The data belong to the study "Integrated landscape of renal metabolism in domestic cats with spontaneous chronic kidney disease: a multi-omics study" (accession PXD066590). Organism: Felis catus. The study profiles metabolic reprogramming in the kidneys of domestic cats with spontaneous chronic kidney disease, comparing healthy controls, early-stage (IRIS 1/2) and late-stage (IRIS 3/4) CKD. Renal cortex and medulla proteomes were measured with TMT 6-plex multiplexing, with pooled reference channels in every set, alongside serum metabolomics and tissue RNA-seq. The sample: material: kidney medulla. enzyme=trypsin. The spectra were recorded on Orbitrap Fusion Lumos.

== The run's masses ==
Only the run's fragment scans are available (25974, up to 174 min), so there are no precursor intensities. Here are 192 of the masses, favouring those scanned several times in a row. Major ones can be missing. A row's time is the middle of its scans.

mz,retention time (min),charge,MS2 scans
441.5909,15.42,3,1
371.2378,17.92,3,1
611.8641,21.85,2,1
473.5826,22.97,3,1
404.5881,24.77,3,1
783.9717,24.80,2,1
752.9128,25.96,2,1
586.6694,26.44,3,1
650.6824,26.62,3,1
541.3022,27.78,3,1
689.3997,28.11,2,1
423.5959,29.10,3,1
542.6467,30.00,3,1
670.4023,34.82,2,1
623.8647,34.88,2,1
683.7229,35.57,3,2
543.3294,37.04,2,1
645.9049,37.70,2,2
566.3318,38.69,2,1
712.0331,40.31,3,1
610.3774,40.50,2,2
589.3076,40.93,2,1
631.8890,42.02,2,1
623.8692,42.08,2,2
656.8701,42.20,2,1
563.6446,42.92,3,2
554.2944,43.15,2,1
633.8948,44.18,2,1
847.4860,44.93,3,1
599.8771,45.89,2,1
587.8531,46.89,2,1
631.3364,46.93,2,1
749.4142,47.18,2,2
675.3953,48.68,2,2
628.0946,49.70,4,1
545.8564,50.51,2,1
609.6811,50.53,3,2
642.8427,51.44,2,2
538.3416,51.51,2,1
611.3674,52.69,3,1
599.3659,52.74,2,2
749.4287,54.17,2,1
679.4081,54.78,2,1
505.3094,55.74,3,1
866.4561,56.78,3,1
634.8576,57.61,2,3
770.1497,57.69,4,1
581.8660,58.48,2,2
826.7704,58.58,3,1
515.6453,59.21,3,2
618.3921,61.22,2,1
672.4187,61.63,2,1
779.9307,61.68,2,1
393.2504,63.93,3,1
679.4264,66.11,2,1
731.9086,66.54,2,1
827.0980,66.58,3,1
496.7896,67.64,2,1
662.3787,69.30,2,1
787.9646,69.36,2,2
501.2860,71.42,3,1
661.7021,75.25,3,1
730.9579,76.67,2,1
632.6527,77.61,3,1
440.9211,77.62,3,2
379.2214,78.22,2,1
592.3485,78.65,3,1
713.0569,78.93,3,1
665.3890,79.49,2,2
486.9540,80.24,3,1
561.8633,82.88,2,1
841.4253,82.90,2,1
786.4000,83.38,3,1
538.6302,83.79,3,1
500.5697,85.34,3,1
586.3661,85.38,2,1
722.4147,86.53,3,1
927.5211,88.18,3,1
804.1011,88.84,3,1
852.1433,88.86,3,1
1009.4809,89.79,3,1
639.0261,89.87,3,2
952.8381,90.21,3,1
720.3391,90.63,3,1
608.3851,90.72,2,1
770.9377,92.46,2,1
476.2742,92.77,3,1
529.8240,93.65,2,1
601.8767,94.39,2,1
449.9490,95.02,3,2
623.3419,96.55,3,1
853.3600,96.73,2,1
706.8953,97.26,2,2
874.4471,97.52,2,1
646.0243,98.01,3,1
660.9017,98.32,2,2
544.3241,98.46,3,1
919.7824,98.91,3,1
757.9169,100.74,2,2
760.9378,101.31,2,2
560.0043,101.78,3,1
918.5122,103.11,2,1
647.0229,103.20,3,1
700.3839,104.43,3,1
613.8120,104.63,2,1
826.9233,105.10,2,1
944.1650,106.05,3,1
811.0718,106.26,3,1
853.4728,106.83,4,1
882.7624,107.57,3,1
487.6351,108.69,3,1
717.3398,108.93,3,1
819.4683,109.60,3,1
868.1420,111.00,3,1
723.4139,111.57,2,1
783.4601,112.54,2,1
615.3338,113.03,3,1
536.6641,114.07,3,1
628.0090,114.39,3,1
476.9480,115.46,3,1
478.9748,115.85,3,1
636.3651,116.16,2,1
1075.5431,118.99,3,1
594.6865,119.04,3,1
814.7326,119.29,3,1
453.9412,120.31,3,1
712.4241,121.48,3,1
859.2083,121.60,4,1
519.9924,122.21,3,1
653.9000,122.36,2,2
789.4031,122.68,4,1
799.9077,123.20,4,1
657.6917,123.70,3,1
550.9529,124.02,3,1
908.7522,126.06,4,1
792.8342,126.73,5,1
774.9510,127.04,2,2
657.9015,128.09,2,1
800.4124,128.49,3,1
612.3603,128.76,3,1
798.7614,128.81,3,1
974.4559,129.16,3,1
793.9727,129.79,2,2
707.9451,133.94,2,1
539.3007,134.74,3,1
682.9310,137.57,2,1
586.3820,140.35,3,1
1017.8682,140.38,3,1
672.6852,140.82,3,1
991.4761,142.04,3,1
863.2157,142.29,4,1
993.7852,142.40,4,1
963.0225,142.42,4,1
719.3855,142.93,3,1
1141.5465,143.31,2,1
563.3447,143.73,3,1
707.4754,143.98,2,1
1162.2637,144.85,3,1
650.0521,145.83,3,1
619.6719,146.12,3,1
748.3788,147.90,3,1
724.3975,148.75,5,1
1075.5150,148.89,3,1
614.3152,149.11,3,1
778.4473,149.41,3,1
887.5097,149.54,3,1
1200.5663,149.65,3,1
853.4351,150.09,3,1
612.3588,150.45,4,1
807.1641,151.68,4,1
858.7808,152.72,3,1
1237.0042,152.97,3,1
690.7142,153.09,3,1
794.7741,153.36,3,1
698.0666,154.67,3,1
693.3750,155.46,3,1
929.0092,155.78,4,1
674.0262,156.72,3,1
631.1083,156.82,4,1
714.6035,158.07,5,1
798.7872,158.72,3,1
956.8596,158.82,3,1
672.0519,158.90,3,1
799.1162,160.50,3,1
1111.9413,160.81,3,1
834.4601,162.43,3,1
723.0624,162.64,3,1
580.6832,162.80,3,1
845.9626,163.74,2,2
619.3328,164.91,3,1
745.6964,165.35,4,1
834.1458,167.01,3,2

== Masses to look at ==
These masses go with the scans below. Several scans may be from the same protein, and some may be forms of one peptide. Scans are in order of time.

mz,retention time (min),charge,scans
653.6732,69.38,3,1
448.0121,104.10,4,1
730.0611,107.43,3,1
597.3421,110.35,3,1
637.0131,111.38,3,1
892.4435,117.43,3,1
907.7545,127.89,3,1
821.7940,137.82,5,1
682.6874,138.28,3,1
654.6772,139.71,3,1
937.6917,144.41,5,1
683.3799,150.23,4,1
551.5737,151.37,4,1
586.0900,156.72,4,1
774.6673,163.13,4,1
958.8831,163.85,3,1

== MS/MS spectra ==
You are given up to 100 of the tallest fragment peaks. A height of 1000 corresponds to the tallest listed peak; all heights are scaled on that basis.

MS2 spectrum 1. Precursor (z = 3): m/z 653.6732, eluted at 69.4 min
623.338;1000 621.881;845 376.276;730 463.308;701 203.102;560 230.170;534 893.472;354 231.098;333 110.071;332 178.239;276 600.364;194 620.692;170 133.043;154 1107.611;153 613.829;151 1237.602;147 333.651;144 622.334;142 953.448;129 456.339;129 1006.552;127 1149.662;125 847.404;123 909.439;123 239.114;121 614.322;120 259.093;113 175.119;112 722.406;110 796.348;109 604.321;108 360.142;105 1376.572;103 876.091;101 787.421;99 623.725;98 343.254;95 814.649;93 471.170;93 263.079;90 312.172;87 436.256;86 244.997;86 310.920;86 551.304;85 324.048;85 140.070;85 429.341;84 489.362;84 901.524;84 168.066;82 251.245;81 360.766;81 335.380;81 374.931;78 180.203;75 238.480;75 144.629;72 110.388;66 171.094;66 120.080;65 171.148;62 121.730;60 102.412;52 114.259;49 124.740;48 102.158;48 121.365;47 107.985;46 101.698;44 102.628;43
Ions assigned:
mz,ion
623.338,y3
376.276,y1
463.308,y2
203.102,a2
230.170,tag ion
893.472,y6
231.098,b2
110.071,Imm-H
133.043,Imm-C(cam)
1107.611,y8
613.829,y9-H2O++
1237.602,b11
1006.552,y7
239.114,internal HT
614.322,y9-NH3++
259.093,internal EE
722.406,y4
360.142,b3
471.170,b4-H2O
312.172,y3++
Possible identities:
1) TEEEIIHTLGNVC(cam)SK(tmt) (99%)
Source protein: Prosaposin (PSAP, A0ABI7YHN0)

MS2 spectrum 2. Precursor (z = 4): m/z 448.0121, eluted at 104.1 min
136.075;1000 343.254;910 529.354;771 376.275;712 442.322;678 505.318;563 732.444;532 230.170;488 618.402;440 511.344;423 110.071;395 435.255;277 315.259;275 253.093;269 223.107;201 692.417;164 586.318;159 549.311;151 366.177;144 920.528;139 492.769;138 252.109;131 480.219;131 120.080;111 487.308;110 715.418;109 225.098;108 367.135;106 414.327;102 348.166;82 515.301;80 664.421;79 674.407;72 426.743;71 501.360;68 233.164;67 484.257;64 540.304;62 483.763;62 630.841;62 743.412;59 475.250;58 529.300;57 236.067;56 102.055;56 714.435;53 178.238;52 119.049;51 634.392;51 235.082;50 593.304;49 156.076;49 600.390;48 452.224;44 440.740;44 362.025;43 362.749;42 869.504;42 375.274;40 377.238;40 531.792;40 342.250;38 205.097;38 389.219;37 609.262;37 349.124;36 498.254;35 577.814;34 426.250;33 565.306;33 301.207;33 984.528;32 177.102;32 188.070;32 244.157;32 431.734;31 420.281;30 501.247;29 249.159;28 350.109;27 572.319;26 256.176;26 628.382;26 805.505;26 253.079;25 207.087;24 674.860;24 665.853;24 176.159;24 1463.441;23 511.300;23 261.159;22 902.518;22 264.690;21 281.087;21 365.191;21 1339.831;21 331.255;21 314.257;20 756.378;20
Ions assigned:
mz,ion
136.075,Imm-Y
343.254,b1
529.354,b3
376.275,y1
442.322,b2
505.318,y2
732.444,y4
230.170,tag ion
618.402,y3
511.344,b3-H2O
110.071,Imm-H
435.255,y5++
315.259,a1
253.093,internal DH
692.417,b4
586.318,b8++
549.311,y7++
366.177,internal LDH
920.528,b6
492.769,y6++
252.109,internal HN
480.219,internal LDHN
487.308,y2-H2O
715.418,y4-NH3
225.098,internal DH-CO
367.135,internal DHN
414.327,a2
664.421,a4
674.407,b4-H2O
426.743,y5-NH3++
501.360,a3
484.257,y6-NH3++
540.304,y7-H2O++
483.763,y6-H2O++
630.841,y8++
529.300,b7++
102.055,Imm-E
714.435,y4-H2O
600.390,y3-H2O
869.504,y5
426.250,y5-H2O++
984.528,y6
244.157,y2-H2O++
805.505,b5
902.518,b6-H2O
365.191,internal HNL
Possible identities:
1) (tmt)-LVSYLDHNLEK(tmt) (99%)
Source protein: Prosaposin (PSAP, A0ABI7YHN0)

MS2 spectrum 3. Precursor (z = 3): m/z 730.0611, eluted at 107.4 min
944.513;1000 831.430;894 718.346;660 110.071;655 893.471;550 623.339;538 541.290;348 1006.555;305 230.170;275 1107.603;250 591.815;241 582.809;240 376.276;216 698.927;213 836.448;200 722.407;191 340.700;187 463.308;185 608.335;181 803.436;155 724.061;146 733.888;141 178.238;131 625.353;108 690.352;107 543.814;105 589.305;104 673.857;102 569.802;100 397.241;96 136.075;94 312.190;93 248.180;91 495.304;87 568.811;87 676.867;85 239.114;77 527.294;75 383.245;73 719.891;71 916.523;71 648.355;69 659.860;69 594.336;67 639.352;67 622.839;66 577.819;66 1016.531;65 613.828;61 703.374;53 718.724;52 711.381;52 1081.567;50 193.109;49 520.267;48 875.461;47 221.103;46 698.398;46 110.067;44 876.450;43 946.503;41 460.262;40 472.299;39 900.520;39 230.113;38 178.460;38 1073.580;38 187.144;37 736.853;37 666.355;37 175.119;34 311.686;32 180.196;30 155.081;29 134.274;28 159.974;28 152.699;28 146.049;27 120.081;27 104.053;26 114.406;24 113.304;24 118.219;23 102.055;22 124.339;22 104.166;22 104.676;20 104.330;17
Relative to scan 1, the neutral mass is about 229.16 Da heavier. The peaks in common include that scan's y1, y2, y3, y4, y6, y7 and y8. Shifted by that mass: scan 1's b2 to 460.262, b3 to 589.305.
Ions assigned:
mz,ion
944.513,b6
831.430,b5
718.346,b4
110.071,Imm-H
893.471,y6
623.339,y3
541.290,b7++
1006.555,y7
230.170,tag ion
1107.603,y8
591.815,b8++
582.809,b8-H2O++
376.276,y1
836.448,y5
722.407,y4
463.308,y2
803.436,a5
724.061,precursor-H2O+++
733.888,b11++
690.352,a4
589.305,b3
676.867,b10++
239.114,internal HT
916.523,a6
648.355,b9++
639.352,b9-H2O++
622.839,y9++
613.828,y9-H2O++
1081.567,b7
875.461,y6-H2O
221.103,internal HT-H2O
876.450,y6-NH3
460.262,b2
102.055,Imm-E
Possible identities:
1) (tmt)-TEEEIIHTLGNVC(cam)SK(tmt) (99%)
Source protein: Prosaposin (PSAP, A0ABI7YHN0)

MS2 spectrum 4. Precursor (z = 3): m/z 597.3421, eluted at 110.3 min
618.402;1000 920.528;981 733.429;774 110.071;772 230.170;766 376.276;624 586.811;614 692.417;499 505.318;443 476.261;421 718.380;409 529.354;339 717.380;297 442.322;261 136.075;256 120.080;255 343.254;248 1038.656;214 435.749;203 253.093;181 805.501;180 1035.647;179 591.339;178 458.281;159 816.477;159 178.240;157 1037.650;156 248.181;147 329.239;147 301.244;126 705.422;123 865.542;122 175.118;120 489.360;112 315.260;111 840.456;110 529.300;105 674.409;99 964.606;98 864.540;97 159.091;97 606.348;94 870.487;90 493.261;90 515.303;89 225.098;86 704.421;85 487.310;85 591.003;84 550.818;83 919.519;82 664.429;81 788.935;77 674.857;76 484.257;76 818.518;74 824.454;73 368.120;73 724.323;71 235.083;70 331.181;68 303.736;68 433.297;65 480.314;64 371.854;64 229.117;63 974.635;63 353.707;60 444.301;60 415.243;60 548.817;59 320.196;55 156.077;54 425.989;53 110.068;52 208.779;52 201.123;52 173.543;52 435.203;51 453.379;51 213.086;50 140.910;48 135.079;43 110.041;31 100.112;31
Relative to scan 2, this peptide measures about 0.99 Da heavier. Recurring here: scan 2's b3, b4, b5, b6, b7++, y1, y2 and y3. Moved by the same mass, divided by the ion's charge: that scan's b8++ to 586.811, y4 to 733.429, y5 to 870.487, y5++ to 435.749, y6++ to 493.261.
Ions assigned:
mz,ion
618.402,y3
920.528,b6
733.429,y4
110.071,Imm-H
230.170,tag ion
376.276,y1
586.811,b8++
692.417,b4
505.318,y2
529.354,b3
442.322,b2
136.075,Imm-Y
343.254,b1
435.749,y5++
253.093,internal DH
805.501,b5
591.339,precursor-H2O+++
315.260,a1
529.300,b7++
674.409,b4-H2O
870.487,y5
493.261,y6++
225.098,internal DH-CO
487.310,y2-H2O
674.857,y9++
484.257,y6-H2O++
368.120,internal DHN(deam)
229.117,internal LD
201.123,internal LD-CO
Possible identities:
1) (tmt)-LVSYLDHN(deam)LEK(tmt) (99%)
Source protein: Prosaposin (PSAP, A0ABI7YHN0)

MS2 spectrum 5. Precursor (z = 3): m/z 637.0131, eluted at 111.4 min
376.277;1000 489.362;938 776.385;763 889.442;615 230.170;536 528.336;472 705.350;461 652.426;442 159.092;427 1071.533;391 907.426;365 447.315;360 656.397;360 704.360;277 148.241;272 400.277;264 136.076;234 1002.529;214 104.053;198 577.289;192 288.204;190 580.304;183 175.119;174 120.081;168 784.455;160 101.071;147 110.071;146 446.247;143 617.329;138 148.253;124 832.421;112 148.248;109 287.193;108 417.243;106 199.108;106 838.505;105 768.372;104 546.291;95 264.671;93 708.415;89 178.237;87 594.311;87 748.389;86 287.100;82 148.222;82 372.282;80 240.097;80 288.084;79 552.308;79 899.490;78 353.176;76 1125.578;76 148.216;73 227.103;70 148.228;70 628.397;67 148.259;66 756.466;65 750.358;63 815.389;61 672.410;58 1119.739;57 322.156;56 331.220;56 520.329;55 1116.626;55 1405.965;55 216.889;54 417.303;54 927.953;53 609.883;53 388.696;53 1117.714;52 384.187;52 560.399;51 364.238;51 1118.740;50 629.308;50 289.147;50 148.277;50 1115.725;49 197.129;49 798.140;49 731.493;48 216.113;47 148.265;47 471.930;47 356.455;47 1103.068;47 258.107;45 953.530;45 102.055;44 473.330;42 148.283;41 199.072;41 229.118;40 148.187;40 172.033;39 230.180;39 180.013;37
Ions assigned:
mz,ion
376.277,y1
489.362,y2
230.170,tag ion
528.336,b3
652.426,y3
159.092,Imm-W
1071.533,b8
656.397,b4
400.277,b2
136.076,Imm-Y
784.455,b5
101.071,Imm-Q
287.193,b1
838.505,y4
372.282,a2
288.084,internal N(deam)GD
899.490,b6
1125.578,y7
628.397,a4
953.530,y5
Possible identities:
1) (tmt)-GLQQQN(deam)GDWYLK(tmt) (99%)
Source protein: IQ motif containing GTPase activating protein 1 (IQGAP1, A0ABI7Y4J9)

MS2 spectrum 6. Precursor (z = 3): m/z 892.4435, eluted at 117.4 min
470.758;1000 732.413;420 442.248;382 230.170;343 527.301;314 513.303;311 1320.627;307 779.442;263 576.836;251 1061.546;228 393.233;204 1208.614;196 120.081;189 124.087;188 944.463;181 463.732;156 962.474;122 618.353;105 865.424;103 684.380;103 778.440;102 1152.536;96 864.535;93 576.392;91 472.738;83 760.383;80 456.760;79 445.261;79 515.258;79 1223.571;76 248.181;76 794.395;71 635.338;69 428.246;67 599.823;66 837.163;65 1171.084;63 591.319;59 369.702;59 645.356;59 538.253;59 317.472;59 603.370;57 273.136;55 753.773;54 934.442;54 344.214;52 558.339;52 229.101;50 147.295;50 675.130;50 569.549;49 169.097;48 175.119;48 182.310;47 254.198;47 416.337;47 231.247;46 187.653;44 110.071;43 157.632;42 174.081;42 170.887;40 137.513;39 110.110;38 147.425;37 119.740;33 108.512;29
Ions assigned:
mz,ion
230.170,tag ion
1320.627,y14
1061.546,b7
1208.614,b8
120.081,Imm-F
944.463,b6-H2O
962.474,b6
865.424,y9
1152.536,y12
760.383,b4
515.258,y5
1223.571,y13
794.395,y8
645.356,b3
175.119,y1
110.071,Imm-H
Possible identities:
1) (tmt)-WTQDTTVFFPAGTEAAAHGAPDR (99%)
Source protein: IF rod domain-containing protein (SYNM, A0ABI7WH75)

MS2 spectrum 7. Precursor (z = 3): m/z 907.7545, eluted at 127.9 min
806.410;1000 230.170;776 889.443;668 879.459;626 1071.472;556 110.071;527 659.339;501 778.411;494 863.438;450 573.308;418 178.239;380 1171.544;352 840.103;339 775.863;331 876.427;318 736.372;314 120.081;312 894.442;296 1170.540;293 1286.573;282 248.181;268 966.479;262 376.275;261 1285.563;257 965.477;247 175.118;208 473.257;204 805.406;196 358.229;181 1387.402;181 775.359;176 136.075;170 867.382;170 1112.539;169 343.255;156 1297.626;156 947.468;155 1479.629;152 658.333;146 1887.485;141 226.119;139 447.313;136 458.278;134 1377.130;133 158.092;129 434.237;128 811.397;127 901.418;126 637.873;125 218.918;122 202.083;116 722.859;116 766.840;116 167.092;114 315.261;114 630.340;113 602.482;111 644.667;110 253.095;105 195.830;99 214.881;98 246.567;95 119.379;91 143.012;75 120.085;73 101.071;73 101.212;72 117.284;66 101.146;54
Ions assigned: -
Possible identities: no confident match
Seems to contain ions of: (tmt)-LDDYASAFQGHDVGFC(cam)C(cam)LGTTR [z=3] - y1 175.118, y4 434.237, b2 458.278, b3 573.308, b4 736.372, y7 867.382, b6 894.442, b7 965.477, y9 1071.472, b8 1112.539, y10 1170.540, y11 1285.563, b10 1297.626

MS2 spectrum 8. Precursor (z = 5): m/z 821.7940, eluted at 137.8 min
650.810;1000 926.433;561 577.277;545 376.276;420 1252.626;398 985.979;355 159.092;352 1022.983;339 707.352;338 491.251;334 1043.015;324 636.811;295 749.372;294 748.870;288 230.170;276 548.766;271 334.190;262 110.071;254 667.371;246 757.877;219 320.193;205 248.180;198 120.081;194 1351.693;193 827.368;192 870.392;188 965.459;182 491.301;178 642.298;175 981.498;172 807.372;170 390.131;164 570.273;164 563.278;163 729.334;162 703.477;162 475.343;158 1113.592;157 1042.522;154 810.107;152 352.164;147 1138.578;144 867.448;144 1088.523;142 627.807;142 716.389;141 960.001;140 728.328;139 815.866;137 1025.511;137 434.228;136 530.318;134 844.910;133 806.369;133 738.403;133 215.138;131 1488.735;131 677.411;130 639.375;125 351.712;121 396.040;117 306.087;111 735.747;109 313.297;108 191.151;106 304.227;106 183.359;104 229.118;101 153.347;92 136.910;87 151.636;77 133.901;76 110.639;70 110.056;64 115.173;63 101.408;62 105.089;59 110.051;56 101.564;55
Ions assigned:
mz,ion
650.810,b10++
926.433,y7
577.277,b9++
1252.626,y10
159.092,Imm-W
1022.983,y17-NH3++
707.352,b11++
491.251,b7++
749.372,b12-NH3++
748.870,b12-H2O++
230.170,tag ion
548.766,b8++
334.190,b4++
110.071,Imm-H
667.371,b4
757.877,b12++
120.081,Imm-F
1351.693,y11
827.368,y6
965.459,b15++
642.298,b10-NH3++
981.498,b7
570.273,y4
352.164,internal VDH
1138.578,y9
867.448,b6
1025.511,y8
434.228,b6++
530.318,b3
738.403,b5
215.138,internal IT
1488.735,y12
639.375,a4
229.118,internal DI
Possible identities:
1) (tmt)-TQAHAENN(deam)GFITWNDIQAC(cam)VDHVNLVVQEEHER selected as M+1 (90%)
Source protein: IQ motif containing GTPase activating protein 1 (IQGAP1, A0ABI7Y4J9)

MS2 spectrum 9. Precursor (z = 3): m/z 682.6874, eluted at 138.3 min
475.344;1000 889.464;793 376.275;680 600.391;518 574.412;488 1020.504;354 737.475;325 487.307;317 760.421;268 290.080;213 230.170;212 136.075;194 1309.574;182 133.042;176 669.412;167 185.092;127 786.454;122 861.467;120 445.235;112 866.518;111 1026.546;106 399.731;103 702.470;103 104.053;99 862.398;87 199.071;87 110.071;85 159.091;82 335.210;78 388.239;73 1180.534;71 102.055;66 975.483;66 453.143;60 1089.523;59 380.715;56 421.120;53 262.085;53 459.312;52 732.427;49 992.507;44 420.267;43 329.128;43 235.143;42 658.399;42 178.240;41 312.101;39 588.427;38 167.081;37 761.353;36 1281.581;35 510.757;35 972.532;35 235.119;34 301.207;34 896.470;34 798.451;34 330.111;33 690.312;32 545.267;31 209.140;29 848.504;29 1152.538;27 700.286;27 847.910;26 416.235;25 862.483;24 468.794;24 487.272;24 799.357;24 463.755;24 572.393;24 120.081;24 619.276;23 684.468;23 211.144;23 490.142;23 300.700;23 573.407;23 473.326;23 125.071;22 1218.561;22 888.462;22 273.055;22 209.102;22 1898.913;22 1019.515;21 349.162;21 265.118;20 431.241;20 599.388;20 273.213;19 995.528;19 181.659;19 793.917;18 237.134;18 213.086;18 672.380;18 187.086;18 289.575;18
Ions assigned:
mz,ion
475.344,y2
889.464,b6
376.275,y1
600.391,b4
574.412,y3
1020.504,b7
737.475,y4
487.307,b3
760.421,b5
290.080,internal C(cam)E
230.170,tag ion
136.075,Imm-Y
1309.574,b9
133.042,Imm-C(cam)
861.467,a6
866.518,y5
1026.546,y6
104.053,Imm-M
388.239,b2
1180.534,b8
102.055,Imm-E
453.143,internal C(cam)EY
421.120,internal C(cam)EM
262.085,internal C(cam)E-CO
459.312,a3
732.427,a5
992.507,a7
1281.581,a9
301.207,b1
848.504,y5-H2O
1152.538,a8
572.393,a4
273.213,a1
Possible identities:
1) (tmt)-ASVLC(cam)EMC(cam)EYVVK(tmt) (99%)
Source protein: Prosaposin (PSAP, A0ABI7YHN0)

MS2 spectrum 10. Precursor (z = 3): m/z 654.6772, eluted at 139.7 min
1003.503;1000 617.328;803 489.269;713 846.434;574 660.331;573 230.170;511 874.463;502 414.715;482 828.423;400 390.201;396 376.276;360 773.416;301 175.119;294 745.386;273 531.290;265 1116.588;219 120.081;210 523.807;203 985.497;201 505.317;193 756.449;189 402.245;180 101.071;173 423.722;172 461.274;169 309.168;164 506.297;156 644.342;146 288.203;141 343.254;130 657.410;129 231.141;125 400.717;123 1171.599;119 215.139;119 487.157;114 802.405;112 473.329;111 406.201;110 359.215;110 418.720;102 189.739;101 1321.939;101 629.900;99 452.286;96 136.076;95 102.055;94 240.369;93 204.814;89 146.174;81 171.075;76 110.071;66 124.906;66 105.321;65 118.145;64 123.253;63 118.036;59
Ions assigned:
mz,ion
1003.503,y8
617.328,b3
489.269,b2
846.434,b5
660.331,y5
230.170,tag ion
874.463,y7
828.423,b5-H2O
390.201,b1
773.416,y6
175.119,y1
745.386,b4
531.290,y4
1116.588,y9
985.497,y8-H2O
402.245,y3
101.071,Imm-Q
461.274,a2
288.203,y2
1171.599,b8-H2O
215.139,internal TI
102.055,Imm-E
Possible identities:
1) (tmt)-C(cam)VQQTIETIEENIR (99%)
Source protein: Aminopeptidase (ERAP1, A0ABI7WVQ6)

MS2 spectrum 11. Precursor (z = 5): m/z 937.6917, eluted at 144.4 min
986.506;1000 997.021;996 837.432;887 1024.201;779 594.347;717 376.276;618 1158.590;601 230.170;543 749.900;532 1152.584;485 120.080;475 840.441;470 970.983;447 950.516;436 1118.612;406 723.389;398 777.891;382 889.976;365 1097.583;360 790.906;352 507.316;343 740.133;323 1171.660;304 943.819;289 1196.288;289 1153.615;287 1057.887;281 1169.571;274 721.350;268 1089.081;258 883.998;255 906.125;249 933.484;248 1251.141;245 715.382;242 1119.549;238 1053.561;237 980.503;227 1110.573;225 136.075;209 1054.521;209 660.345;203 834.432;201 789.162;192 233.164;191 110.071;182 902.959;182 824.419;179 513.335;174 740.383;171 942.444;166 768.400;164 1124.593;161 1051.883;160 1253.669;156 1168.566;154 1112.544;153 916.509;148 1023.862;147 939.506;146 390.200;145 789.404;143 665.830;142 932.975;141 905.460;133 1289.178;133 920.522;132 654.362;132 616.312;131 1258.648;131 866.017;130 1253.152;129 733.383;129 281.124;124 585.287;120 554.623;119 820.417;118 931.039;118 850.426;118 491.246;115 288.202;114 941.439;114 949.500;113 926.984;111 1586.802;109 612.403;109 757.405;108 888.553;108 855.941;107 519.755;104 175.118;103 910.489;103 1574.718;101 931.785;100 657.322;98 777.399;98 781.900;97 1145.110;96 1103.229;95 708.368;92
Ions assigned:
mz,ion
986.506,b24+++
837.432,y5
1024.201,b25+++
594.347,y3
376.276,y1
1158.590,b30+++
230.170,tag ion
120.080,Imm-F
950.516,y6
723.389,y4
777.891,b12++
1097.583,y7
507.316,y2
943.819,b23+++
1196.288,b31+++
1057.887,b26+++
721.350,b11++
906.125,b22+++
933.484,y6-NH3
1251.141,b20++
715.382,b5
1110.573,b28+++
834.432,b13++
110.071,Imm-H
902.959,b14++
616.312,b4
491.246,b7++
519.755,b8++
657.322,b10++
Possible identities:
1) (tmt)-AEGEVHEGFQQLLHTLNRPDSQLQLTTGSGLFINESMK(tmt) selected as M+1 (98%)
Source protein: Serpin domain-containing protein (SERPINA4, A0ABI7Y024)

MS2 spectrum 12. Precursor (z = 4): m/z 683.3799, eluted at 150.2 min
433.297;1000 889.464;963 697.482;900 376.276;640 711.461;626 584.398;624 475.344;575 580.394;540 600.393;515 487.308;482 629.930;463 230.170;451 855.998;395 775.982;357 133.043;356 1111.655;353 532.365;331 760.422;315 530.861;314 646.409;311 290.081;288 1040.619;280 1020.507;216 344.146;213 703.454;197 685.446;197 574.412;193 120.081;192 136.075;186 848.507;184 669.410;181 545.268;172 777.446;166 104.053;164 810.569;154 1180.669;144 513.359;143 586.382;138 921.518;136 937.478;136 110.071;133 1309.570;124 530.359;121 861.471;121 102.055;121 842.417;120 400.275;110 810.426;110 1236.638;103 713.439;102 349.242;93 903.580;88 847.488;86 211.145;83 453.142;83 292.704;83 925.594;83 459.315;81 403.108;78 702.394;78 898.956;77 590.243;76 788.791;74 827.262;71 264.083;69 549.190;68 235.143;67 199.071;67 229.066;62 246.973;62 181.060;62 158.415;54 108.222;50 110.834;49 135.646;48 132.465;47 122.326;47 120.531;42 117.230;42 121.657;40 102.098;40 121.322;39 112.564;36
Against scan 9, this peptide measures about 684.45 Da heavier. Shared peaks include scan 9's b4, b5, b6, b7, b9, y1, y2 and y3.
Ions assigned:
mz,ion
889.464,b6
376.276,y1
711.461,y8++
475.344,y2
580.394,y6++
600.393,b4
487.308,b3
629.930,y7++
230.170,tag ion
855.998,y10++
775.982,y9++
133.043,Imm-C(cam)
760.422,b5
530.861,y5++
290.081,internal C(cam)E
1020.507,b7
703.454,y4
685.446,y4-H2O
574.412,y3
136.075,Imm-Y
104.053,Imm-M
921.518,y11++
1309.570,b9
861.471,a6
102.055,Imm-E
847.488,y10-NH3++
453.142,internal C(cam)EY
459.315,a3
Possible identities:
1) (tmt)-ASVLC(cam)EMC(cam)EYVVK(tmt)EVVK(tmt) (99%)
Source protein: Prosaposin (PSAP, A0ABI7YHN0)
Probably co-isolated: (tmt)-GIIAILDDAC(cam)MNVGK(tmt) [z=3] - b2 400.275, y2 433.297, b3 513.359, y3 532.365, b4 584.398, y4 646.409, b5 697.482, y5 777.446, b6 810.569, b7 925.594, y6 937.478, b8 1040.619, b9 1111.655

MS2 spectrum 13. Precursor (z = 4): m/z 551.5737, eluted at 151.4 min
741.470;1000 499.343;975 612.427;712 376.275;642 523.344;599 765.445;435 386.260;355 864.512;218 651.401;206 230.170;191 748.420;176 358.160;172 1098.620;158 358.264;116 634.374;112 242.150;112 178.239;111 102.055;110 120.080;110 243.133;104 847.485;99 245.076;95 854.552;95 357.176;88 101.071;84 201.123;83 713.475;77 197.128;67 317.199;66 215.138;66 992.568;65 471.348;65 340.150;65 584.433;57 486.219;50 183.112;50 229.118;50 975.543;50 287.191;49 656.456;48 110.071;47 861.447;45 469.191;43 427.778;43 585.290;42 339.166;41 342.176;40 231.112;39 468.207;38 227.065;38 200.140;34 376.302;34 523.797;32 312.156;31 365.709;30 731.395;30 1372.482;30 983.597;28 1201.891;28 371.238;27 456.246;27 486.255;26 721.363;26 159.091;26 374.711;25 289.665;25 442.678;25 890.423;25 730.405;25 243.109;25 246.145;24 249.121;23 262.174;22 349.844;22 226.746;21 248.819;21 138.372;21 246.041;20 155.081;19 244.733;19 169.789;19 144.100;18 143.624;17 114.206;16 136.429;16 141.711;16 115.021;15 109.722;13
Ions assigned:
mz,ion
741.470,b5
499.343,b3
612.427,b4
376.275,y1
523.344,y2
765.445,y4
386.260,b2
864.512,y5
651.401,y3
230.170,tag ion
748.420,y4-NH3
358.160,internal IED
1098.620,b8
358.264,a2
634.374,y3-NH3
242.150,internal LQ
102.055,Imm-E
120.080,Imm-F
243.133,internal LE
847.485,y5-NH3
245.076,internal ED
854.552,b6
357.176,internal DLQ
101.071,Imm-Q
201.123,internal DL-CO
713.475,a5
215.138,internal LE-CO
992.568,y6
471.348,a3
340.150,internal IED-H2O
584.433,a4
486.219,internal EDLQ
229.118,internal DL
975.543,y6-NH3
287.191,b1
342.176,internal QVN
227.065,internal ED-H2O
983.597,b7
456.246,internal DLQV
374.711,y4-NH3++
243.109,internal NQ
262.174,y2++
Possible identities:
1) (tmt)-GVLLEIEDLQVNQFK(tmt) (99%)
Source protein: IQ motif containing GTPase activating protein 1 (IQGAP1, A0ABI7Y4J9)

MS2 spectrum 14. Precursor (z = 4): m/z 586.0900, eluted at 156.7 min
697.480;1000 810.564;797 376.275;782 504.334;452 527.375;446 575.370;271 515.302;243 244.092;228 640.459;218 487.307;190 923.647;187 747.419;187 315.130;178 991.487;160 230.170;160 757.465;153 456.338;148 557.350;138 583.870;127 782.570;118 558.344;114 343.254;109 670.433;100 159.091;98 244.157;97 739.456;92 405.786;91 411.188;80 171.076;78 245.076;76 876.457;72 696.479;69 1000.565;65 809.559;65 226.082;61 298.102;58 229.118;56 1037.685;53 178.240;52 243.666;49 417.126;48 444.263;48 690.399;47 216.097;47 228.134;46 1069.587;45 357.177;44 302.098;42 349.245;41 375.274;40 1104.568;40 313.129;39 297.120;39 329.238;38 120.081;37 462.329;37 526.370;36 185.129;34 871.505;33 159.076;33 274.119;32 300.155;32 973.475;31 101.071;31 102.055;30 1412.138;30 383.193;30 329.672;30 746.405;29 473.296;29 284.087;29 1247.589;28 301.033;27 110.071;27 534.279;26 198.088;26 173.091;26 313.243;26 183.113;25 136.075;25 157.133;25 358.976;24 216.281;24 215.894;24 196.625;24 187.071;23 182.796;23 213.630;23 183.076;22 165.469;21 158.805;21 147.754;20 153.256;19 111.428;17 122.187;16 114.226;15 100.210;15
Ions assigned:
mz,ion
697.480,b5
810.564,b6
376.275,y1
504.334,y2
527.375,b3
575.370,y3
244.092,internal NE
640.459,b4
487.307,y2-NH3
923.647,b7
747.419,y5
315.130,internal NEA
991.487,y7
230.170,tag ion
456.338,b2
782.570,a6
558.344,y3-NH3
343.254,b1
244.157,y2-NH3++
245.076,internal DE
876.457,y6
226.082,internal NE-H2O
229.118,internal LD
1037.685,b8
417.126,internal DEGD
690.399,y4
216.097,internal NE-CO
228.134,internal IN
357.177,internal INE
302.098,internal DEG
1104.568,y8
297.120,internal NEA-H2O
185.129,internal LA
159.076,internal EG-CO
300.155,internal ALD
973.475,y7-H2O
101.071,Imm-Q
102.055,Imm-E
284.087,internal DEG-H2O
157.133,internal LA-CO
187.071,internal EG
Possible identities:
1) (tmt)-ILAIGLINEALDEGDAQK(tmt) (99%)
Source protein: IQ motif containing GTPase activating protein 1 (IQGAP1, A0ABI7Y4J9)

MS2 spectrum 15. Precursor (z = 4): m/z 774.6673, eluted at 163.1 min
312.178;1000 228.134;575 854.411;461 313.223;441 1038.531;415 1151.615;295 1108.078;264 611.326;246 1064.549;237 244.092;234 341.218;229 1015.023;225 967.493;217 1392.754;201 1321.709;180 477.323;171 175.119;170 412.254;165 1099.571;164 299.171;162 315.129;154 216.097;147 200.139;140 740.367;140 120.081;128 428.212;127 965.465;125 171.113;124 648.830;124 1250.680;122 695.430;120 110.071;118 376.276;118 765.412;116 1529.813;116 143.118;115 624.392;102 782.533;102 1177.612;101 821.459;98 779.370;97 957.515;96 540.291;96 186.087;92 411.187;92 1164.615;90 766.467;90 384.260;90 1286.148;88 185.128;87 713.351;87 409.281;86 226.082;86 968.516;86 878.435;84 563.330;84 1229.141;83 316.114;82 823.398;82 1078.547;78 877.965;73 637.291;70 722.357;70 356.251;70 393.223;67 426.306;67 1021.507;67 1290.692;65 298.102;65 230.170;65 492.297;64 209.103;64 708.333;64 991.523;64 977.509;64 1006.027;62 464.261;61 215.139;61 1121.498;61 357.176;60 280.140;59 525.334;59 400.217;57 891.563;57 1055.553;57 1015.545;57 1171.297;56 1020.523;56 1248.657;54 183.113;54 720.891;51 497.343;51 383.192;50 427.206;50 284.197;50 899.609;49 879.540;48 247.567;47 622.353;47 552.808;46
Ions assigned:
mz,ion
312.178,y2
228.134,b3
854.411,y7
313.223,a4
1038.531,y9
1151.615,y10
1108.078,y21++
611.326,y5
1064.549,y20++
244.092,internal NE
341.218,b4
1015.023,y19++
967.493,y8
1392.754,y13
1321.709,y12
175.119,y1
412.254,internal ILAN
1099.571,y21-NH3++
299.171,internal LAN
315.129,internal ANE
216.097,internal NE-CO
200.139,a3
740.367,y6
428.212,internal LANE
171.113,b2
1250.680,y11
110.071,Imm-H
765.412,y14++
1529.813,y14
143.118,a2
957.515,y18++
540.291,y4
186.087,internal AN
1164.615,y22++
1286.148,y24++
185.128,internal LA
226.082,internal NE-H2O
1229.141,y23++
316.114,internal DEA
722.357,y6-H2O
393.223,internal AALH
1021.507,y9-NH3
298.102,internal DEA-H2O
209.103,internal HA
1006.027,y19-H2O++
357.176,internal NEL
280.140,internal HAA
525.334,b6
1055.553,y20-H2O++
1020.523,y9-H2O
497.343,a6
427.206,y3
284.197,internal GIL
622.353,b7-NH3
Possible identities:
1) IGGILANELSVDEAALHAAVIAINEAIDHR (99%)
Source protein: IQ motif containing GTPase activating protein 1 (IQGAP1, A0ABI7Y4J9)

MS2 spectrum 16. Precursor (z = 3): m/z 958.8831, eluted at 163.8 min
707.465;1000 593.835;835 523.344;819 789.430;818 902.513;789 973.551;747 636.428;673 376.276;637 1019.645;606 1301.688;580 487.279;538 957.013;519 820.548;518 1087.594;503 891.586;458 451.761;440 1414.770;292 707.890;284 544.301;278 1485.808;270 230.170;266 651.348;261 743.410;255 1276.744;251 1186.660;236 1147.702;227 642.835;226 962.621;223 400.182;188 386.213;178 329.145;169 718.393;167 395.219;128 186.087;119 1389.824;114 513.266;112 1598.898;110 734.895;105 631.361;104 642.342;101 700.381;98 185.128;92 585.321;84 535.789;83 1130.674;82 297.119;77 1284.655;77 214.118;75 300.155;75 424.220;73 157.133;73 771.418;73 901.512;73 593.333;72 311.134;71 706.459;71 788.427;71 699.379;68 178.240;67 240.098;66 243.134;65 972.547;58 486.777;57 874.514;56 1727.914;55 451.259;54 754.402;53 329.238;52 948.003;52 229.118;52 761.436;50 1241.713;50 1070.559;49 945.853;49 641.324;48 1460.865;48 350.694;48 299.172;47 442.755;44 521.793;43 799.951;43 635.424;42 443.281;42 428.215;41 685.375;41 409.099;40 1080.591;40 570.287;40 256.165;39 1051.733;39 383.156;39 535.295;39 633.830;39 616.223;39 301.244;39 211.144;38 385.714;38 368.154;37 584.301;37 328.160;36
Ions assigned:
mz,ion
707.465,y4
523.344,y2
789.430,b6
902.513,b7
973.551,b8
636.428,y3
376.276,y1
1019.645,y8
1301.688,b11
820.548,y5
1087.594,b9
891.586,y6
1414.770,b12
1485.808,b13
230.170,tag ion
1276.744,y10
1186.660,b10
1147.702,y9
962.621,y7
400.182,internal ANVD
329.145,internal NVD
718.393,b5
186.087,internal AN
1389.824,y11
1598.898,b14
631.361,b4
700.381,b5-H2O
185.128,internal AL
1130.674,y9-NH3
1284.655,b11-NH3
214.118,internal NV
300.155,internal DLA
157.133,internal AL-CO
771.418,b6-H2O
243.134,internal LE
874.514,a7
329.238,b1
229.118,internal DL
761.436,a6
1070.559,b9-NH3
1460.865,y12
299.172,internal LAN
443.281,b2
428.215,internal LEQG
256.165,internal ALA
301.244,a1
328.160,internal QGAA
Possible identities:
1) (tmt)-VNTSSALANVDLALEQGAALALFK(tmt) (99%)
Source protein: IQ motif containing GTPase activating protein 1 (IQGAP1, A0ABI7Y4J9)

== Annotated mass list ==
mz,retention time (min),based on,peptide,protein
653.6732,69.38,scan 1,TEEEIIHTLGNVC(cam)SK(tmt),PSAP
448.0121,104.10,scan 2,(tmt)-LVSYLDHNLEK(tmt),PSAP
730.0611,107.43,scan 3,(tmt)-TEEEIIHTLGNVC(cam)SK(tmt),PSAP
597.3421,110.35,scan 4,(tmt)-LVSYLDHN(deam)LEK(tmt),PSAP
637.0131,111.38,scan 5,(tmt)-GLQQQN(deam)GDWYLK(tmt),IQGAP1
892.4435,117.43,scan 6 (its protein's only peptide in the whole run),(tmt)-WTQDTTVFFPAGTEAAAHGAPDR,SYNM (rests on one peptide)
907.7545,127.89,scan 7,unlabelled,-
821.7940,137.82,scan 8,(tmt)-TQAHAENN(deam)GFITWNDIQAC(cam)VDHVNLVVQEEHER selected as M+1,IQGAP1
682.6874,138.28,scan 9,(tmt)-ASVLC(cam)EMC(cam)EYVVK(tmt),PSAP
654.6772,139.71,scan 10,(tmt)-C(cam)VQQTIETIEENIR,ERAP1
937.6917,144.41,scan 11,(tmt)-AEGEVHEGFQQLLHTLNRPDSQLQLTTGSGLFINESMK(tmt) selected as M+1,SERPINA4
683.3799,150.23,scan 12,(tmt)-ASVLC(cam)EMC(cam)EYVVK(tmt)EVVK(tmt),PSAP
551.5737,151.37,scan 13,(tmt)-GVLLEIEDLQVNQFK(tmt),IQGAP1
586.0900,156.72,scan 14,(tmt)-ILAIGLINEALDEGDAQK(tmt),IQGAP1
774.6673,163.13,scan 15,IGGILANELSVDEAALHAAVIAINEAIDHR,IQGAP1
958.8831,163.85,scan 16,(tmt)-VNTSSALANVDLALEQGAALALFK(tmt),IQGAP1

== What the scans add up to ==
- Scans 1, 2, 3, 4, 9 and 12: 4 peptides of Prosaposin (PSAP, A0ABI7YHN0). These scans cover residues 358-374, 381-395 and 462-472 of its 571 residues.
- Scans 5, 8, 13, 14, 15 and 16: 6 peptides of IQ motif containing GTPase activating protein 1 (IQGAP1, A0ABI7Y4J9). These scans cover residues 202-231, 303-326, 337-348, 506-556 and 1572-1586 of its 1657 residues.